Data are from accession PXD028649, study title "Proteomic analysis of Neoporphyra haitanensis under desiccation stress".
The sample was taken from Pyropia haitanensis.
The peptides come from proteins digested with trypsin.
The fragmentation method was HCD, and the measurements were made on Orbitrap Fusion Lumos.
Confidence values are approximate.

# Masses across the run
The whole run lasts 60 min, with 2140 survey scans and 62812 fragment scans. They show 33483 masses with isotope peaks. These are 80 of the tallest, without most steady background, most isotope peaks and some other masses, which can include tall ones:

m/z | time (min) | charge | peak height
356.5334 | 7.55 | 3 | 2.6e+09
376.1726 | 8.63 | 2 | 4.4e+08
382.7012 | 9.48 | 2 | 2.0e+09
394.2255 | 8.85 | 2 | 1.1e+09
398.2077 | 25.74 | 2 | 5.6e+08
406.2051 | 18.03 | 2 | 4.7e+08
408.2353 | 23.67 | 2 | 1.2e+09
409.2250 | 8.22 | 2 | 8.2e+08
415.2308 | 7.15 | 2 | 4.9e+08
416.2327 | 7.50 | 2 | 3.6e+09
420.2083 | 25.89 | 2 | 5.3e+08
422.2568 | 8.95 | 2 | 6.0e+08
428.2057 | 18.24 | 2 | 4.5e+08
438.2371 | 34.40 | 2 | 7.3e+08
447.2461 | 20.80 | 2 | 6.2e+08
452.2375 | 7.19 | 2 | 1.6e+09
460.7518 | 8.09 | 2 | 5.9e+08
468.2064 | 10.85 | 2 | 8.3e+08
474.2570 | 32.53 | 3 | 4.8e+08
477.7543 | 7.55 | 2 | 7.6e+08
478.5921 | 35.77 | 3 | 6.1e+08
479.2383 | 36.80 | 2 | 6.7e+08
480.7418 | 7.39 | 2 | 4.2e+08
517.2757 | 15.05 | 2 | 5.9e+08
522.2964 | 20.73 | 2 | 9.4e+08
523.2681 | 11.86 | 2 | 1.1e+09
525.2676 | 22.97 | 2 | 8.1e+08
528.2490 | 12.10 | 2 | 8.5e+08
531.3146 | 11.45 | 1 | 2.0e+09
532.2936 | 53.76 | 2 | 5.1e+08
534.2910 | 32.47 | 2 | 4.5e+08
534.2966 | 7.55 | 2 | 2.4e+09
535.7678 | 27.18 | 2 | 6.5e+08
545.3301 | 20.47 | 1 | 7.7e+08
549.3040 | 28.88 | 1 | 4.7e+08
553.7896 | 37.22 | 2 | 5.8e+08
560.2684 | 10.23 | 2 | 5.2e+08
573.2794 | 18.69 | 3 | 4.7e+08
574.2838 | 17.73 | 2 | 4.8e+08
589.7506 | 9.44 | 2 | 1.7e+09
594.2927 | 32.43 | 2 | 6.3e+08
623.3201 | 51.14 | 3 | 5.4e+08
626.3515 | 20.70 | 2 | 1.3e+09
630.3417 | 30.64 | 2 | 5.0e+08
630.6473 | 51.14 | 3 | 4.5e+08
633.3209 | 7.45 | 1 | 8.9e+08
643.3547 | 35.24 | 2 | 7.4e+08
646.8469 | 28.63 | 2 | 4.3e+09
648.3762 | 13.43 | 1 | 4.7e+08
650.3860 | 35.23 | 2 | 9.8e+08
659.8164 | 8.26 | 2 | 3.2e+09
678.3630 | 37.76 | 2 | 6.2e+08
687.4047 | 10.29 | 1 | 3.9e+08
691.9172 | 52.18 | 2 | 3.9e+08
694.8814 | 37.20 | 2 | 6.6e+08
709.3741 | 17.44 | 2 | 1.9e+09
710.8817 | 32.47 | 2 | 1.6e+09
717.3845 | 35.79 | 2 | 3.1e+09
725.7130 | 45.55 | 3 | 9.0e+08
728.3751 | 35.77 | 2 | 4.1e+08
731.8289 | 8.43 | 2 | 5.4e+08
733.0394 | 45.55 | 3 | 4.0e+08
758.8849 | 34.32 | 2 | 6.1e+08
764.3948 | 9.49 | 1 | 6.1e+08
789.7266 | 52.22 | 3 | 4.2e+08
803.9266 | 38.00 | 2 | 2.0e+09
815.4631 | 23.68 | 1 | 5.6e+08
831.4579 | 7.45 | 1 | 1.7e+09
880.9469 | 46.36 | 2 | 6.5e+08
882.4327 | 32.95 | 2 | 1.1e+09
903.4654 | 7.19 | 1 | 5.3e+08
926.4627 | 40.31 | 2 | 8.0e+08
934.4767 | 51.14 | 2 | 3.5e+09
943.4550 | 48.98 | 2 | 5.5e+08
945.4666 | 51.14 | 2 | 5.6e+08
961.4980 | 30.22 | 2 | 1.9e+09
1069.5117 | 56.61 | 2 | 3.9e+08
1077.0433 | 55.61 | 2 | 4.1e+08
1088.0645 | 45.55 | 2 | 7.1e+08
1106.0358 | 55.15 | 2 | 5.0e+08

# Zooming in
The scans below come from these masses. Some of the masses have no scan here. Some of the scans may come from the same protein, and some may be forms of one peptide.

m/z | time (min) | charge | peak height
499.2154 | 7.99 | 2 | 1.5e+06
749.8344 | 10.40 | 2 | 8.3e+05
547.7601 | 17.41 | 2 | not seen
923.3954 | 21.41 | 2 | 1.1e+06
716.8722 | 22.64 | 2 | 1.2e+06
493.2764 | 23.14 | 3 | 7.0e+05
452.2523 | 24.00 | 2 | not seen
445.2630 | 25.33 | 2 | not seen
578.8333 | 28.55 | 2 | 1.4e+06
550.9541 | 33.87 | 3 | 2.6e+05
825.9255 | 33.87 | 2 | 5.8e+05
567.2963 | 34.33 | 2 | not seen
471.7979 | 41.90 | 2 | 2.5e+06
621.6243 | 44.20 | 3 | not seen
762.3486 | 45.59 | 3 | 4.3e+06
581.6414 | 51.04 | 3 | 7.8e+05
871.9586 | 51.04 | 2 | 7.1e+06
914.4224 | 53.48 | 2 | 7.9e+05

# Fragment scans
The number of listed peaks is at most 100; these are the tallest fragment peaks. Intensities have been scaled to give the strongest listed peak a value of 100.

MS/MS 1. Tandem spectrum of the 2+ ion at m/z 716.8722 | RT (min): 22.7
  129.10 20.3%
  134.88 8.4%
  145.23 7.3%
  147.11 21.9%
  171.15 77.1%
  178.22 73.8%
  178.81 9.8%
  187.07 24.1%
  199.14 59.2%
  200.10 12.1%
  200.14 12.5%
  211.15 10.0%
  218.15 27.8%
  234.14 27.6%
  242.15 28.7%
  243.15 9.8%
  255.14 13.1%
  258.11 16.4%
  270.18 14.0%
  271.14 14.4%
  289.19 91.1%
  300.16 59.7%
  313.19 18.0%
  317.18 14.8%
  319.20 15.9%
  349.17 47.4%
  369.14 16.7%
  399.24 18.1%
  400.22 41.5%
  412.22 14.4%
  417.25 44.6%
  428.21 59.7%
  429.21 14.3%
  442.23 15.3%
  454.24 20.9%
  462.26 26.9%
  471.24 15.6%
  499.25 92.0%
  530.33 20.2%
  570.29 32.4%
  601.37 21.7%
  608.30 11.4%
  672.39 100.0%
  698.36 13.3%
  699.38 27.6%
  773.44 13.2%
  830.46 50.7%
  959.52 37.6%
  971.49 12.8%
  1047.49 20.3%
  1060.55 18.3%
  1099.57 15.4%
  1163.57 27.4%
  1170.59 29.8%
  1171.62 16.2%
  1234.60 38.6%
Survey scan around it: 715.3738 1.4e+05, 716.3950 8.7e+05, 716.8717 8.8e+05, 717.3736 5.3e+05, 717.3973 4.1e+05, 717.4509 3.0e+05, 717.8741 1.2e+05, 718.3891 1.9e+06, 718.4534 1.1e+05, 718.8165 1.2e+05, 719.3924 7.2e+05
Top hit: VVAGM[Oxidation]EGTPLIDSK (prob. 0.99)
Protein: ATP-dependent zinc metalloprotease FtsH (ftsH, Q1XDF9, Pyropia yezoensis)
Peak assignments:
y(1) 147.11
y(2) 234.14
y(3) 349.17
y(4) 462.26
y(6) 672.39
y(7) 773.44
y(8) 830.46
y(9) 959.52
y(11) 1163.57
y(12) 1234.60
b(2) 199.14
b(3) 270.18
b(10) 971.49
y(1)-H2O 129.10
y(9)-H2O²⁺ 471.24
y(11)-CH4SO 1099.57
a(2) 171.15

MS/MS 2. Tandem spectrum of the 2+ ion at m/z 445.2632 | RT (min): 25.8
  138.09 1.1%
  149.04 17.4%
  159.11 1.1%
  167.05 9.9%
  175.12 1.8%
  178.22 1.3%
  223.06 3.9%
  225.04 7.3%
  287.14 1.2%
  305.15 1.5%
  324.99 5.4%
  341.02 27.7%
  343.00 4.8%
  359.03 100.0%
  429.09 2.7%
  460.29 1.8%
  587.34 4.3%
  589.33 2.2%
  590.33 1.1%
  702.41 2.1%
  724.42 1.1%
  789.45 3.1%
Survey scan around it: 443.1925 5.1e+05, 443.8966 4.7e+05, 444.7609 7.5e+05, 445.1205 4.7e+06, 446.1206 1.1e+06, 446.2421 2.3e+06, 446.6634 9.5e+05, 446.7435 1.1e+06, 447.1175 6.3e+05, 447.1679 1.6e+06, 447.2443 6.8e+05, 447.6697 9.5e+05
Top hit: VSLETIAR selected as M+1 (prob. 0.90)
Protein: ATP-dependent zinc metalloprotease FtsH (ftsH, Q1XDF9, Pyropia yezoensis)
Peak assignments:
y(1) 175.12
y(4) 460.29
y(5) 589.33
y(6) 702.41
y(7) 789.45
a(2) 159.11

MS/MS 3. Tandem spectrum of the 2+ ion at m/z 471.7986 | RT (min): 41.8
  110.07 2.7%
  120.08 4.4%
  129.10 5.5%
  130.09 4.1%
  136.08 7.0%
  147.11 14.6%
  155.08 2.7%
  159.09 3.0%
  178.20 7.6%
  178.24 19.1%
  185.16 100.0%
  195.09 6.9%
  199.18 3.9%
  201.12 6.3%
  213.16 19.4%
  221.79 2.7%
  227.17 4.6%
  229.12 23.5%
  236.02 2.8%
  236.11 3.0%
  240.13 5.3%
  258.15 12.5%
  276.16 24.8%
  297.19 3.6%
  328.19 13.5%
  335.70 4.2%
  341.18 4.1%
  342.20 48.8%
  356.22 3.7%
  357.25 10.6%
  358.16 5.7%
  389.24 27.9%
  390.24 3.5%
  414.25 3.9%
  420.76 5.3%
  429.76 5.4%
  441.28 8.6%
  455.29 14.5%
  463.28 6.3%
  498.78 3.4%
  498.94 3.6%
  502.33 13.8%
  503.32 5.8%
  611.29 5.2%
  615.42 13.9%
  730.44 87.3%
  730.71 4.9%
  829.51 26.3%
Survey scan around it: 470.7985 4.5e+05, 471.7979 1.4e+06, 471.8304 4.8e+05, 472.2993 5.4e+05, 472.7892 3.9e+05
Top hit: LVDLLIEK (prob. 0.99)
Protein: ATP-dependent zinc metalloprotease FtsH (ftsH, Q1XDF9, Pyropia yezoensis)
Peak assignments:
y(1) 147.11
y(2) 276.16
y(3) 389.24
y(4) 502.33
y(5) 615.42
y(6) 730.44
y(7) 829.51
b(2) 213.16
b(3) 328.19
b(4) 441.28
y(1)-NH3 130.09
y(2)-H2O 258.15
a(2) 185.16
p-NH3²⁺ 463.28
DL internal 229.12
DLL internal 342.20
LIE internal 356.22
DLLI internal 455.29

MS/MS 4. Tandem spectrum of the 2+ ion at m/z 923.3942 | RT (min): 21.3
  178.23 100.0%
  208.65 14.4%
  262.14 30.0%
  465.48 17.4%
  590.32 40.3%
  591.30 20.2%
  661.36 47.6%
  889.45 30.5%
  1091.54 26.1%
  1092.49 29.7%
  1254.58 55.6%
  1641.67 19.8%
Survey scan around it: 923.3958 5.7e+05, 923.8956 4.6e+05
Top hit: GM[Oxidation]GGGSEYSDEVATNIDK (prob. 0.90)
Protein: ATP-dependent zinc metalloprotease FtsH (ftsH, Q1XDF9, Pyropia yezoensis)
Peak assignments:
y(2) 262.14
y(5) 590.32
y(6) 661.36
y(8) 889.45
y(10) 1091.54
y(11) 1254.58

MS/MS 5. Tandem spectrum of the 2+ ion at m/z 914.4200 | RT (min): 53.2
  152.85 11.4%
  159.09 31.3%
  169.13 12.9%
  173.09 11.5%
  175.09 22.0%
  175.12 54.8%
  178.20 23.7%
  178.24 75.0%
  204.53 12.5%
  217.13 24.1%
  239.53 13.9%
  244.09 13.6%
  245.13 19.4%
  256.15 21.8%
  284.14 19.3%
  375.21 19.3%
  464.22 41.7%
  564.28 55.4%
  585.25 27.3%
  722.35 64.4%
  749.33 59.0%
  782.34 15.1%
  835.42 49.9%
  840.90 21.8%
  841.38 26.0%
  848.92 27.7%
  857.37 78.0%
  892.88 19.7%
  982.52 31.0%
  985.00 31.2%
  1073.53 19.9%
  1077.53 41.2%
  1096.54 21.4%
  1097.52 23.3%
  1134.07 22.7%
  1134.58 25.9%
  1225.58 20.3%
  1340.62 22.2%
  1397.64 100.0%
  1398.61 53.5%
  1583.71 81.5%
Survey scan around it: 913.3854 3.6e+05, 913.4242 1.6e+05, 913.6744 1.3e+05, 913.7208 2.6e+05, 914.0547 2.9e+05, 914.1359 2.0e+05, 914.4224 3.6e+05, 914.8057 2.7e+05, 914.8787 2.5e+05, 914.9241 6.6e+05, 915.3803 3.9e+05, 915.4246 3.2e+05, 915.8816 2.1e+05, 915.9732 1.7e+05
Top hit: FPWGDENFIGTPYER (prob. 0.99)
Protein: Uncharacterized protein (I4F81_004574, A0ACC3BVT2, Pyropia yezoensis)
Peak assignments:
y(1) 175.12
y(4) 564.28
y(6) 722.35
y(7) 835.42
y(9) 1096.54
y(10) 1225.58
y(11) 1340.62
y(12) 1397.64
y(13) 1583.71
y(14)²⁺ 840.90
b(2) 245.13
b(5)-H2O 585.25
a(2) 217.13
Imm-W 159.09

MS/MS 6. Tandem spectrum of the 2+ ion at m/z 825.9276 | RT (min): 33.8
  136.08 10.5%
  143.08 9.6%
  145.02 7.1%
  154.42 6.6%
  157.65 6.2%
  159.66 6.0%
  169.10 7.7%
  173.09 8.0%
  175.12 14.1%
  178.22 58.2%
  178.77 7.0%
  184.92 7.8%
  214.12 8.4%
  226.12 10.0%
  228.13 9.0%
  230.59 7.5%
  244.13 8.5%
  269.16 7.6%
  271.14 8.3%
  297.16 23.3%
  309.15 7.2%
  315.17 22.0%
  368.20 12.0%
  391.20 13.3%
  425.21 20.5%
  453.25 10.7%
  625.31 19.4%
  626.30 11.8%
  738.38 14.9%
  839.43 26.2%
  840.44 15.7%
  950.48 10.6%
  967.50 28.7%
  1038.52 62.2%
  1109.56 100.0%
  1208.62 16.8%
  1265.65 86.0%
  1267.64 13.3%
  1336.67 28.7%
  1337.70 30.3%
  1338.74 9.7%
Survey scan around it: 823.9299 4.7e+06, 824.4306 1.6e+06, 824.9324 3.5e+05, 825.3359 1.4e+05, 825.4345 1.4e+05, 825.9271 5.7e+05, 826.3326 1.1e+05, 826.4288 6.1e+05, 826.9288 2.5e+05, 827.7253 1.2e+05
Top hit: AAATAGVAAQTLSFSER (prob. 0.99)
Protein: Uncharacterized protein (I4F81_001431, A0ACC3BMW6, Pyropia yezoensis)
Peak assignments:
y(1) 175.12
y(3) 391.20
y(6) 738.38
y(7) 839.43
y(8) 967.50
y(9) 1038.52
y(10) 1109.56
y(11) 1208.62
y(12) 1265.65
y(13) 1336.67
b(2) 143.08
b(3) 214.12
b(4) 315.17
b(4)-H2O 297.16
b(5)-H2O 368.20
b(6)-H2O 425.21
AT internal 173.09
AAT-H2O internal 226.12
AGV internal 228.13
AAT internal 244.13

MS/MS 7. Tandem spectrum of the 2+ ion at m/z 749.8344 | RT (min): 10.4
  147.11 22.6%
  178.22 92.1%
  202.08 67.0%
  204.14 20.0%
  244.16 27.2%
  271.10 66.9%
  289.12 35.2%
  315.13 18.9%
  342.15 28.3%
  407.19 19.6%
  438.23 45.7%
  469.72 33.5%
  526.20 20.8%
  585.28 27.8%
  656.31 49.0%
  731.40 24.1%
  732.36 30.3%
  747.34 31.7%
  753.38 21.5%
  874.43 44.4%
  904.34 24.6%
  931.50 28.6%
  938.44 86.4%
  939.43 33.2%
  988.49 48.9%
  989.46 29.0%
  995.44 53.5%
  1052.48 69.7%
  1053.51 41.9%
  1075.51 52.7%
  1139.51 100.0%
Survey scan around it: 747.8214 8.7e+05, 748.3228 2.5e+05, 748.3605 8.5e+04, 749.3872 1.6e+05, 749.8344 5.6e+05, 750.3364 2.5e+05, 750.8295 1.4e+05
Top hit: SNSASGGPGQAM[Oxidation]SFGK (prob. 0.99)
Protein: a variant or close relative of ATP-dependent zinc metalloprotease FtsH (ftsH, Q1XDF9, Pyropia yezoensis)
Peak assignments:
y(1) 147.11
y(2) 204.14
y(4) 438.23
y(5) 585.28
y(6) 656.31
y(9) 938.44
y(9)²⁺ 469.72
y(10) 995.44
y(11) 1052.48
y(12) 1139.51
b(2) 202.08
b(3) 289.12
y(11)-CH4SO 988.49
y(12)-CH4SO 1075.51
b(3)-H2O 271.10

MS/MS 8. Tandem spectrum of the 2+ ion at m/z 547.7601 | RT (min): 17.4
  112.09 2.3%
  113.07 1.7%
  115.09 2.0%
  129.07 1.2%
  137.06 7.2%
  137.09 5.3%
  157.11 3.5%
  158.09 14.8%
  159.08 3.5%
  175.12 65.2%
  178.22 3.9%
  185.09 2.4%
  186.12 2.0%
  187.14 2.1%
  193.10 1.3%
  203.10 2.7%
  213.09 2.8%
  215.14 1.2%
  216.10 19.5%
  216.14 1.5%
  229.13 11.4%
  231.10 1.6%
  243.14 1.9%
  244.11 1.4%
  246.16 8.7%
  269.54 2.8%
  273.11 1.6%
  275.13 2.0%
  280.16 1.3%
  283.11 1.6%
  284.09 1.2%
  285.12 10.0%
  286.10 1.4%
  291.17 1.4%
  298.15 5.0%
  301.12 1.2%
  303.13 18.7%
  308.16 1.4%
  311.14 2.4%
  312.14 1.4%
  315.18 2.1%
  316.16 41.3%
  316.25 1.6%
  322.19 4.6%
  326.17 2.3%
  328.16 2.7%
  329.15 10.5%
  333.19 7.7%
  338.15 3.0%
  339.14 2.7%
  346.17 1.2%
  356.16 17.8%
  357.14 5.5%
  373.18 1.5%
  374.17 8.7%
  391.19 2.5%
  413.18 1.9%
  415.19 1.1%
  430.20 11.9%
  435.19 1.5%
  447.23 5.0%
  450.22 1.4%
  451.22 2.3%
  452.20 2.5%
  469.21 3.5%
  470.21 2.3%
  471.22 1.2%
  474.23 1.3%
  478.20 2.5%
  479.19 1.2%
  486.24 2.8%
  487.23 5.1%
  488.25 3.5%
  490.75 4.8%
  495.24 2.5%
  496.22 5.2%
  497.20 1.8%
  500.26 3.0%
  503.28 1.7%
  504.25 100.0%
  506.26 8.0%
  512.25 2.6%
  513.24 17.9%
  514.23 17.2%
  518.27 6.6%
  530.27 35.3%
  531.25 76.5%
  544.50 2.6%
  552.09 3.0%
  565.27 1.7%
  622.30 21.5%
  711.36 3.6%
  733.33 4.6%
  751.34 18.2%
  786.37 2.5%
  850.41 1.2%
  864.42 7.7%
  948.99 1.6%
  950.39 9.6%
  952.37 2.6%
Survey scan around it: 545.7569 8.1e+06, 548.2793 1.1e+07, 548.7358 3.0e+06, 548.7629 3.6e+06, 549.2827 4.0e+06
Top hit: ETIEGNEFR (prob. 0.99)
Protein: ATP-dependent zinc metalloprotease FtsH (ftsH, Q1XDF9, Pyropia yezoensis)
Peak assignments:
y(1) 175.12
y(2) 322.19
y(4) 565.27
y(5) 622.30
y(6) 751.34
y(7) 864.42
b(2) 231.10
y(1)-H2O 157.11
y(1)-NH3 158.09
y(6)-H2O 733.33
b(2)-H2O 213.09
b(3)-H2O 326.17
a(2) 203.10
EGN-H2O internal 283.11
EGN internal 301.12
Imm-R-NH3 112.09

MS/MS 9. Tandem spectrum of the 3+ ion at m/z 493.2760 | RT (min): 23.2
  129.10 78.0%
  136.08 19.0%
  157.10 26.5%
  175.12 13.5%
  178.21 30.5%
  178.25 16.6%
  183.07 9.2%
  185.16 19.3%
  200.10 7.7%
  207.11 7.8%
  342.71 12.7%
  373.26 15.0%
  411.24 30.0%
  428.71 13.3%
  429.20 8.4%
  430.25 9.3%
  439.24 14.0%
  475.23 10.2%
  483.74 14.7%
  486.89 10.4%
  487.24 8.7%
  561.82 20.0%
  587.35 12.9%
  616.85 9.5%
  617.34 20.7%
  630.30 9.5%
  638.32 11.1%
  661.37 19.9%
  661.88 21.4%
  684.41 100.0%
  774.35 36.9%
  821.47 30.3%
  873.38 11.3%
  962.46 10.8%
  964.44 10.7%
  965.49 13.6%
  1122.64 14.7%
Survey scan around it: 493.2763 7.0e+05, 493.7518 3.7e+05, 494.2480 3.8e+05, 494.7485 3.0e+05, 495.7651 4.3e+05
Top hit: GVAQTSLHPVDVVR (prob. 0.99)
Protein: Uncharacterized protein (I4F81_001431, A0ACC3BMW6, Pyropia yezoensis)
Peak assignments:
y(1) 175.12
y(3) 373.26
y(5) 587.35
y(6) 684.41
y(6)²⁺ 342.71
y(7) 821.47
y(7)²⁺ 411.24
y(10) 1122.64
y(10)²⁺ 561.82
y(12)²⁺ 661.37
b(2) 157.10
y(11)-H2O²⁺ 616.85
y(11)-NH3²⁺ 617.34
b(5)-H2O 439.24
a(2) 129.10
AQ internal 200.10

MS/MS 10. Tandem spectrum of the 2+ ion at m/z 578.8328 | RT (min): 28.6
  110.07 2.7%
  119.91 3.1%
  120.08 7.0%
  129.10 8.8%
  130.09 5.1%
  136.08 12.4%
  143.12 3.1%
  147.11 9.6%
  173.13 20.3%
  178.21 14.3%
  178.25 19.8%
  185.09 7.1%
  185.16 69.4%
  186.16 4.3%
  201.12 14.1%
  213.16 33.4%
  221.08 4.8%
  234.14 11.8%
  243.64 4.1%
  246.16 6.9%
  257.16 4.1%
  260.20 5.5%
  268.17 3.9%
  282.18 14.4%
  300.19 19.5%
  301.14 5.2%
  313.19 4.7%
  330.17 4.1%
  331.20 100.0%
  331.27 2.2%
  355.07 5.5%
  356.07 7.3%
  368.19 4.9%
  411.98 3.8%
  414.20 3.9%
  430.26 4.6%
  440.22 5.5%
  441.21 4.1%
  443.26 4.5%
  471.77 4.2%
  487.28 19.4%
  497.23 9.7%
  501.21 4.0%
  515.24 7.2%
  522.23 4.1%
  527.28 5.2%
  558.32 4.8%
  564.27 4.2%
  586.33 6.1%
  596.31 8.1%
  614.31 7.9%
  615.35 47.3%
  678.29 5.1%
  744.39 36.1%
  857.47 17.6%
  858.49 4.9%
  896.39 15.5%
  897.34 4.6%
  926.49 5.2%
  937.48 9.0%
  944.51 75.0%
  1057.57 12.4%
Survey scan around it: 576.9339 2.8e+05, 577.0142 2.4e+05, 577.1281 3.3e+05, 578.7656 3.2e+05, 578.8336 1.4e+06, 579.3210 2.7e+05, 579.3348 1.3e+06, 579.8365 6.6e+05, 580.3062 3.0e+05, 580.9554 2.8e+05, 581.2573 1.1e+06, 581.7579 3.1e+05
Top hit: VLSLEGAGVPSK (prob. 0.99)
Protein: Uncharacterized protein (I4F81_000129, A0ACC3BIB0, Pyropia yezoensis)
Peak assignments:
y(1) 147.11
y(2) 234.14
y(3) 331.20
y(5) 487.28
y(6) 558.32
y(7) 615.35
y(8) 744.39
y(9) 857.47
y(10) 944.51
b(2) 213.16
b(3) 300.19
y(1)-H2O 129.10
y(1)-NH3 130.09
y(3)-H2O 313.19
y(10)-H2O 926.49
b(3)-H2O 282.18
a(2) 185.16
LS-CO internal 173.13
PS internal 185.09
LS internal 201.12
SLE internal 330.17

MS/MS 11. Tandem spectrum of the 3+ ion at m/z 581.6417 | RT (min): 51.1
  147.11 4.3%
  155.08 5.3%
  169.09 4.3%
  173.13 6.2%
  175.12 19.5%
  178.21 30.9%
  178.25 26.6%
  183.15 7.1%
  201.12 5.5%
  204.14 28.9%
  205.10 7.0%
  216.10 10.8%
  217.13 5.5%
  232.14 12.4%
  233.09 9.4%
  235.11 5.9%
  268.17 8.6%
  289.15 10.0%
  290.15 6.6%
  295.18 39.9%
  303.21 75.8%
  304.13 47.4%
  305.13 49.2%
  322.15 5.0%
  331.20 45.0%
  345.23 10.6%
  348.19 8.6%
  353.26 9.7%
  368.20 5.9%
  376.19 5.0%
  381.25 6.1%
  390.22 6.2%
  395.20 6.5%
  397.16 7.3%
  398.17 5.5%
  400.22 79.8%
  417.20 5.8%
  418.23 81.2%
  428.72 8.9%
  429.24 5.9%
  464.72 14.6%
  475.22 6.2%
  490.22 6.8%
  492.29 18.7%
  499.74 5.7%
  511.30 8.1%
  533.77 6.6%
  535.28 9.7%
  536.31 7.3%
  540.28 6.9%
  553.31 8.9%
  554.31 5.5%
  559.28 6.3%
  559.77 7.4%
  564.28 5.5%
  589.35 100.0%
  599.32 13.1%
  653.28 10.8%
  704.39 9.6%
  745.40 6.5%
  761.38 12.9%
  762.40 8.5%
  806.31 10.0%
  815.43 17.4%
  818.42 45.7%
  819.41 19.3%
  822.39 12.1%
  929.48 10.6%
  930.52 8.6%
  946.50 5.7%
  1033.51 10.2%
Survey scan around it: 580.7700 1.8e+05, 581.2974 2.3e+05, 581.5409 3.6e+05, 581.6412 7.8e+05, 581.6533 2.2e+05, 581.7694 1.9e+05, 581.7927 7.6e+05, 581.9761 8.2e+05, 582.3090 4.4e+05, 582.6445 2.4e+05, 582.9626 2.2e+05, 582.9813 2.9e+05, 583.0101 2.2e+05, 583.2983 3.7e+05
Top hit: IGPLSLESQGGDPFLGR (prob. 0.99)
Protein: ATP-dependent zinc metalloprotease FtsH (ftsH, Q1XDF9, Pyropia yezoensis)
Peak assignments:
y(1) 175.12
y(2) 232.14
y(3) 345.23
y(4) 492.29
y(5) 589.35
y(5)²⁺ 295.18
y(8) 818.42
y(10) 1033.51
y(16)²⁺ 815.43
b(3) 268.17
b(4) 381.25
a(4) 353.26

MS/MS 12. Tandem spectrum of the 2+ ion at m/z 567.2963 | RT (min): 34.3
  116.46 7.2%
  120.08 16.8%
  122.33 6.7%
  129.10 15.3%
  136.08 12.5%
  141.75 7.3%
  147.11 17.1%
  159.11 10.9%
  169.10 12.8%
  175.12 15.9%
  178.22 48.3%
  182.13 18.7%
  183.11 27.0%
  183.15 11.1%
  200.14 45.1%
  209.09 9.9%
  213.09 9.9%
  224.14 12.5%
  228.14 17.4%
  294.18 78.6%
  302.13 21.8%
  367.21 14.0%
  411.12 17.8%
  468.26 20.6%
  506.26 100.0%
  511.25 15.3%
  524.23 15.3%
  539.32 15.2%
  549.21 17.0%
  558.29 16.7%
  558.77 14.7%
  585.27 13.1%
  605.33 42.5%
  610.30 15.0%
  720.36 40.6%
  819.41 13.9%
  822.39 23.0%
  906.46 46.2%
Top hit: QVSVDVPDFK (prob. 0.99)
Protein: ATP-dependent zinc metalloprotease FtsH (ftsH, Q1XDF9, Pyropia yezoensis)
Peak assignments:
y(1) 147.11
y(2) 294.18
y(4) 506.26
y(5) 605.33
y(6) 720.36
y(8) 906.46
b(2) 228.14
b(5)-H2O 511.25
b(8)-H2O 822.39
a(2) 200.14
p-H2O²⁺ 558.29
PD internal 213.09
Imm-F 120.08

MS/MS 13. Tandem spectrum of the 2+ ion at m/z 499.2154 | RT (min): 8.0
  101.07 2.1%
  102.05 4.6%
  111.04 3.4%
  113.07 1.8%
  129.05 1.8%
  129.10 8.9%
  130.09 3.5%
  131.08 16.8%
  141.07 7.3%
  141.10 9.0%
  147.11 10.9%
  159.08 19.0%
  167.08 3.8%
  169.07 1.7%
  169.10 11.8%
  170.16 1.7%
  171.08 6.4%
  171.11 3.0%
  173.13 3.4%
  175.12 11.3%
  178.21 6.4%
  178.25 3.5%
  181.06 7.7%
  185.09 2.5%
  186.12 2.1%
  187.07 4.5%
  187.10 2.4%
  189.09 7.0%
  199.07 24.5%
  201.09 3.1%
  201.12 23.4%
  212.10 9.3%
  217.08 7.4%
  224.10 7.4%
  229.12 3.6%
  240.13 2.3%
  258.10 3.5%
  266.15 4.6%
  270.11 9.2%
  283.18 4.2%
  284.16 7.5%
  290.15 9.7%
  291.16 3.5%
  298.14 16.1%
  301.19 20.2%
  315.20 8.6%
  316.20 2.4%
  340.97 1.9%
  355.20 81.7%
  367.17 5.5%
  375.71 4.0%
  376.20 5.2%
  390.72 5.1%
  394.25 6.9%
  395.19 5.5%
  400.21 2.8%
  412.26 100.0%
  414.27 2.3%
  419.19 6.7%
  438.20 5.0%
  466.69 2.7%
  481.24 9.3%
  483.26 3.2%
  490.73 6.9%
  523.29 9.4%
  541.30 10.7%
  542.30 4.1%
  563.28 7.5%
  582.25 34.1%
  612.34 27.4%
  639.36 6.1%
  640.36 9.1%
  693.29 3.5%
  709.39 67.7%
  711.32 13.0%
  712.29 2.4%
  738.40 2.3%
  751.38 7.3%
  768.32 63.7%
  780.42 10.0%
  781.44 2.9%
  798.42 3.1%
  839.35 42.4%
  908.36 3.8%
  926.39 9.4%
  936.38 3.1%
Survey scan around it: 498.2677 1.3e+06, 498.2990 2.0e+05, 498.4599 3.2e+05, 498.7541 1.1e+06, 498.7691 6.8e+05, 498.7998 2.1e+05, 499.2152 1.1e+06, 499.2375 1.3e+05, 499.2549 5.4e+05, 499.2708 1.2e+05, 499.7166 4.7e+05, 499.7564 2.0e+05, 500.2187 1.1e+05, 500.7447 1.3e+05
Top hit: ASAGEYEDR (prob. 0.99)
Protein: Uncharacterized protein (I4F81_004910, A0ACC3BWD5, Pyropia yezoensis)
Peak assignments:
y(1) 175.12
y(2) 290.15
y(3) 419.19
y(4) 582.25
y(6) 768.32
y(7) 839.35
y(8) 926.39
b(2) 159.08
y(5)-H2O 693.29
y(8)-H2O 908.36
b(2)-H2O 141.07
b(3)-H2O 212.10
a(2) 131.08
Imm-E 102.05

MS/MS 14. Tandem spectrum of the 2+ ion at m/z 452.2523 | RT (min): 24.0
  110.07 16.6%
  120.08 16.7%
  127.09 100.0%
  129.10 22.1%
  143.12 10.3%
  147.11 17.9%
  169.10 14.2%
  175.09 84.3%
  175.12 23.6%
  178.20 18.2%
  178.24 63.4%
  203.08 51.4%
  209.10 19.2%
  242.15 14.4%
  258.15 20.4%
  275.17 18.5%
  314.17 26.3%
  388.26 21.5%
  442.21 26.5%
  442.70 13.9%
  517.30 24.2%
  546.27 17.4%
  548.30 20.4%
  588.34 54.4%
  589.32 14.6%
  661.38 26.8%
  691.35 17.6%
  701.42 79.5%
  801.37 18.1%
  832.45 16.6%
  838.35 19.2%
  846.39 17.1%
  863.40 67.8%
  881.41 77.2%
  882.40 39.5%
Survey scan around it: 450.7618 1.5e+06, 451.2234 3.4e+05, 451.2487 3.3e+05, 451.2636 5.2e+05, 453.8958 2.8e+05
Top hit: AMLAELQK (prob. 0.99)
Protein: Uncharacterized protein (I4F81_000129, A0ACC3BIB0, Pyropia yezoensis)
Peak assignments:
y(1) 147.11
y(2) 275.17
y(3) 388.26
y(4) 517.30
y(5) 588.34
y(6) 701.42
y(7) 832.45
b(2) 203.08
y(1)-H2O 129.10
y(2)-NH3 258.15
a(2) 175.09
LAE internal 314.17

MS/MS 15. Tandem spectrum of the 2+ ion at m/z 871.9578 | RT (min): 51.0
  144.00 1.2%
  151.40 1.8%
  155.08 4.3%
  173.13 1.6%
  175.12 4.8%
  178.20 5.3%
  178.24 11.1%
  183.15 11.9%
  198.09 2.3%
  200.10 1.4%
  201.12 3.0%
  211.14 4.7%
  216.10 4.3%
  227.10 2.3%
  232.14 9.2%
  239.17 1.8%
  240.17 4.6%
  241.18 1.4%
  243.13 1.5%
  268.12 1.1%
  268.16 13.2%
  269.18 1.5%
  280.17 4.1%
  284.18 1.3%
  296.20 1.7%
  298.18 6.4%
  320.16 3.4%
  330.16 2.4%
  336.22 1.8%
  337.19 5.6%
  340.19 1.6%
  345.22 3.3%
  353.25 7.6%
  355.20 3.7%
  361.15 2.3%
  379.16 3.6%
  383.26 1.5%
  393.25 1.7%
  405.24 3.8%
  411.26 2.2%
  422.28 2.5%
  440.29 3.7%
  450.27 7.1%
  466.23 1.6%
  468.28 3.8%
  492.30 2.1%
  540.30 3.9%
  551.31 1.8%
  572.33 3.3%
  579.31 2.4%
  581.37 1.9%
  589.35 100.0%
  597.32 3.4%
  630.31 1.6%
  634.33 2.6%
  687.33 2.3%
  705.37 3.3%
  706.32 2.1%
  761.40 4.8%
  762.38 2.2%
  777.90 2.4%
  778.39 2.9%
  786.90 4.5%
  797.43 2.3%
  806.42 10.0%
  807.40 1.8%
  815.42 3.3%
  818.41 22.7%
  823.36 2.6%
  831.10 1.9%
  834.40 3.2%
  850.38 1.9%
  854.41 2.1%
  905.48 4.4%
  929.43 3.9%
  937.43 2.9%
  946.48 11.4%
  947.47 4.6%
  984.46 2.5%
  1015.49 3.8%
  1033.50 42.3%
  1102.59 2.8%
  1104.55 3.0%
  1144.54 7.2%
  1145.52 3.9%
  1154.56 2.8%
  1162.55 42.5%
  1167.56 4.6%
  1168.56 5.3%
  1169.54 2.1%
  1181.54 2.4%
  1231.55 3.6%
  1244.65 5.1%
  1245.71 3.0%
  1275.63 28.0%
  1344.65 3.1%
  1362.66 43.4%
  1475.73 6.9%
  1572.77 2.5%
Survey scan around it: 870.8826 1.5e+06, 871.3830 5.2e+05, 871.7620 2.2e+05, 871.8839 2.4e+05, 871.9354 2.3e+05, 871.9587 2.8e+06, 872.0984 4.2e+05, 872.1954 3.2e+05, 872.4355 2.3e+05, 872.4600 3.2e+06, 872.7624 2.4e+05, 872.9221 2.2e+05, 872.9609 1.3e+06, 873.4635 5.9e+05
The same neutral mass as scan 11, in a different charge state and at about the same time. Recurring here: that scan's y(1), y(2), y(3), y(4), y(5), y(8), y(10) and y(16)²⁺.
Top hit: IGPLSLESQGGDPFLGR (prob. 0.99)
Protein: ATP-dependent zinc metalloprotease FtsH (ftsH, Q1XDF9, Pyropia yezoensis)
Peak assignments:
y(1) 175.12
y(2) 232.14
y(3) 345.22
y(4) 492.30
y(5) 589.35
y(7) 761.40
y(8) 818.41
y(9) 946.48
y(10) 1033.50
y(11) 1162.55
y(12) 1275.63
y(13) 1362.66
y(14) 1475.73
y(15) 1572.77
y(15)²⁺ 786.90
y(16)²⁺ 815.42
b(3) 268.16
b(5) 468.28
b(6) 581.37
b(8) 797.43
b(12) 1154.56
y(5)-NH3 572.33
y(9)-NH3 929.43
y(10)-H2O 1015.49
y(11)-H2O 1144.54
y(11)-NH3 1145.52
y(13)-H2O 1344.65
y(15)-H2O²⁺ 777.90
y(15)-NH3²⁺ 778.39
y(16)-H2O²⁺ 806.42
b(5)-H2O 450.27
a(3) 240.17
a(5) 440.29
GP internal 155.08
LS-CO internal 173.13
PL-CO internal 183.15
LS internal 201.12
PL internal 211.14
SQ internal 216.10
LE internal 243.13
PLS-H2O internal 280.17
PLS internal 298.18
SLE internal 330.16
GPLS internal 355.20
PLSLE internal 540.30

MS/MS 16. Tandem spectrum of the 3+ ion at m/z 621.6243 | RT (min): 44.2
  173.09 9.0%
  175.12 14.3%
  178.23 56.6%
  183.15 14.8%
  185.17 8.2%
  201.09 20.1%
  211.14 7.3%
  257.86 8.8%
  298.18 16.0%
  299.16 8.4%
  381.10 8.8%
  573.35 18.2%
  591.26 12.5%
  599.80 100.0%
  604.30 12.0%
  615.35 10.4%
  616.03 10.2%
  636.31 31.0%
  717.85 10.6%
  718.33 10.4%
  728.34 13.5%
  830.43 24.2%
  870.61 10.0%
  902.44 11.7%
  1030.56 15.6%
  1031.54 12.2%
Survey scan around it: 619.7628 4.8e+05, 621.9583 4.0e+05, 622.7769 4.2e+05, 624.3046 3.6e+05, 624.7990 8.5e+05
Top hit: no reliable match

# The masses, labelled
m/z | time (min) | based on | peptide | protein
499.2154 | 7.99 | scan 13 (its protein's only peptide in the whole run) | ASAGEYEDR | Uncharacterized protein (A0ACC3BWD5) (rests on one peptide)
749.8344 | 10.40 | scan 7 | SNSASGGPGQAM[Oxidation]SFGK | a variant or close relative of ftsH
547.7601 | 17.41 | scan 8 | ETIEGNEFR | ftsH
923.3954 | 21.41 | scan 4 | GM[Oxidation]GGGSEYSDEVATNIDK | ftsH
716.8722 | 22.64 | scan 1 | VVAGM[Oxidation]EGTPLIDSK | ftsH
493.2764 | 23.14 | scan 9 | GVAQTSLHPVDVVR | Uncharacterized protein (A0ACC3BMW6)
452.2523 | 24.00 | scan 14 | AMLAELQK | Uncharacterized protein (A0ACC3BIB0)
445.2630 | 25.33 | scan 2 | VSLETIAR selected as M+1 | ftsH
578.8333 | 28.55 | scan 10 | VLSLEGAGVPSK | Uncharacterized protein (A0ACC3BIB0)
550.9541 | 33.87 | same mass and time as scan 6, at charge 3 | AAATAGVAAQTLSFSER | Uncharacterized protein (A0ACC3BMW6)
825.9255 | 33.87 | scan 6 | AAATAGVAAQTLSFSER | Uncharacterized protein (A0ACC3BMW6)
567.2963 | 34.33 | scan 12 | QVSVDVPDFK | ftsH
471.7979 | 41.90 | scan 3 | LVDLLIEK | ftsH
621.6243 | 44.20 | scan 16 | unknown | -
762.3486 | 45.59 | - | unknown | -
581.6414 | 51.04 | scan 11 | IGPLSLESQGGDPFLGR | ftsH
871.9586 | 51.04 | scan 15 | IGPLSLESQGGDPFLGR | ftsH
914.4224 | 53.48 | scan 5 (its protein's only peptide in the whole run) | FPWGDENFIGTPYER | Uncharacterized protein (A0ACC3BVT2) (rests on one peptide)

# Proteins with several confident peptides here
- Scans 1, 2, 3, 4, 7, 8, 11, 12 and 15: 8 peptides of ATP-dependent zinc metalloprotease FtsH (ftsH, Q1XDF9, Pyropia yezoensis) or of its close relatives.
- Scans 6 and 9: 2 peptides of Uncharacterized protein (I4F81_001431, A0ACC3BMW6, Pyropia yezoensis). These scans cover residues 39-55 and 64-77 of its 368 residues.
- Scans 10 and 14: 2 peptides of Uncharacterized protein (I4F81_000129, A0ACC3BIB0, Pyropia yezoensis). These scans cover residues 302-313 and 407-414 of its 423 residues.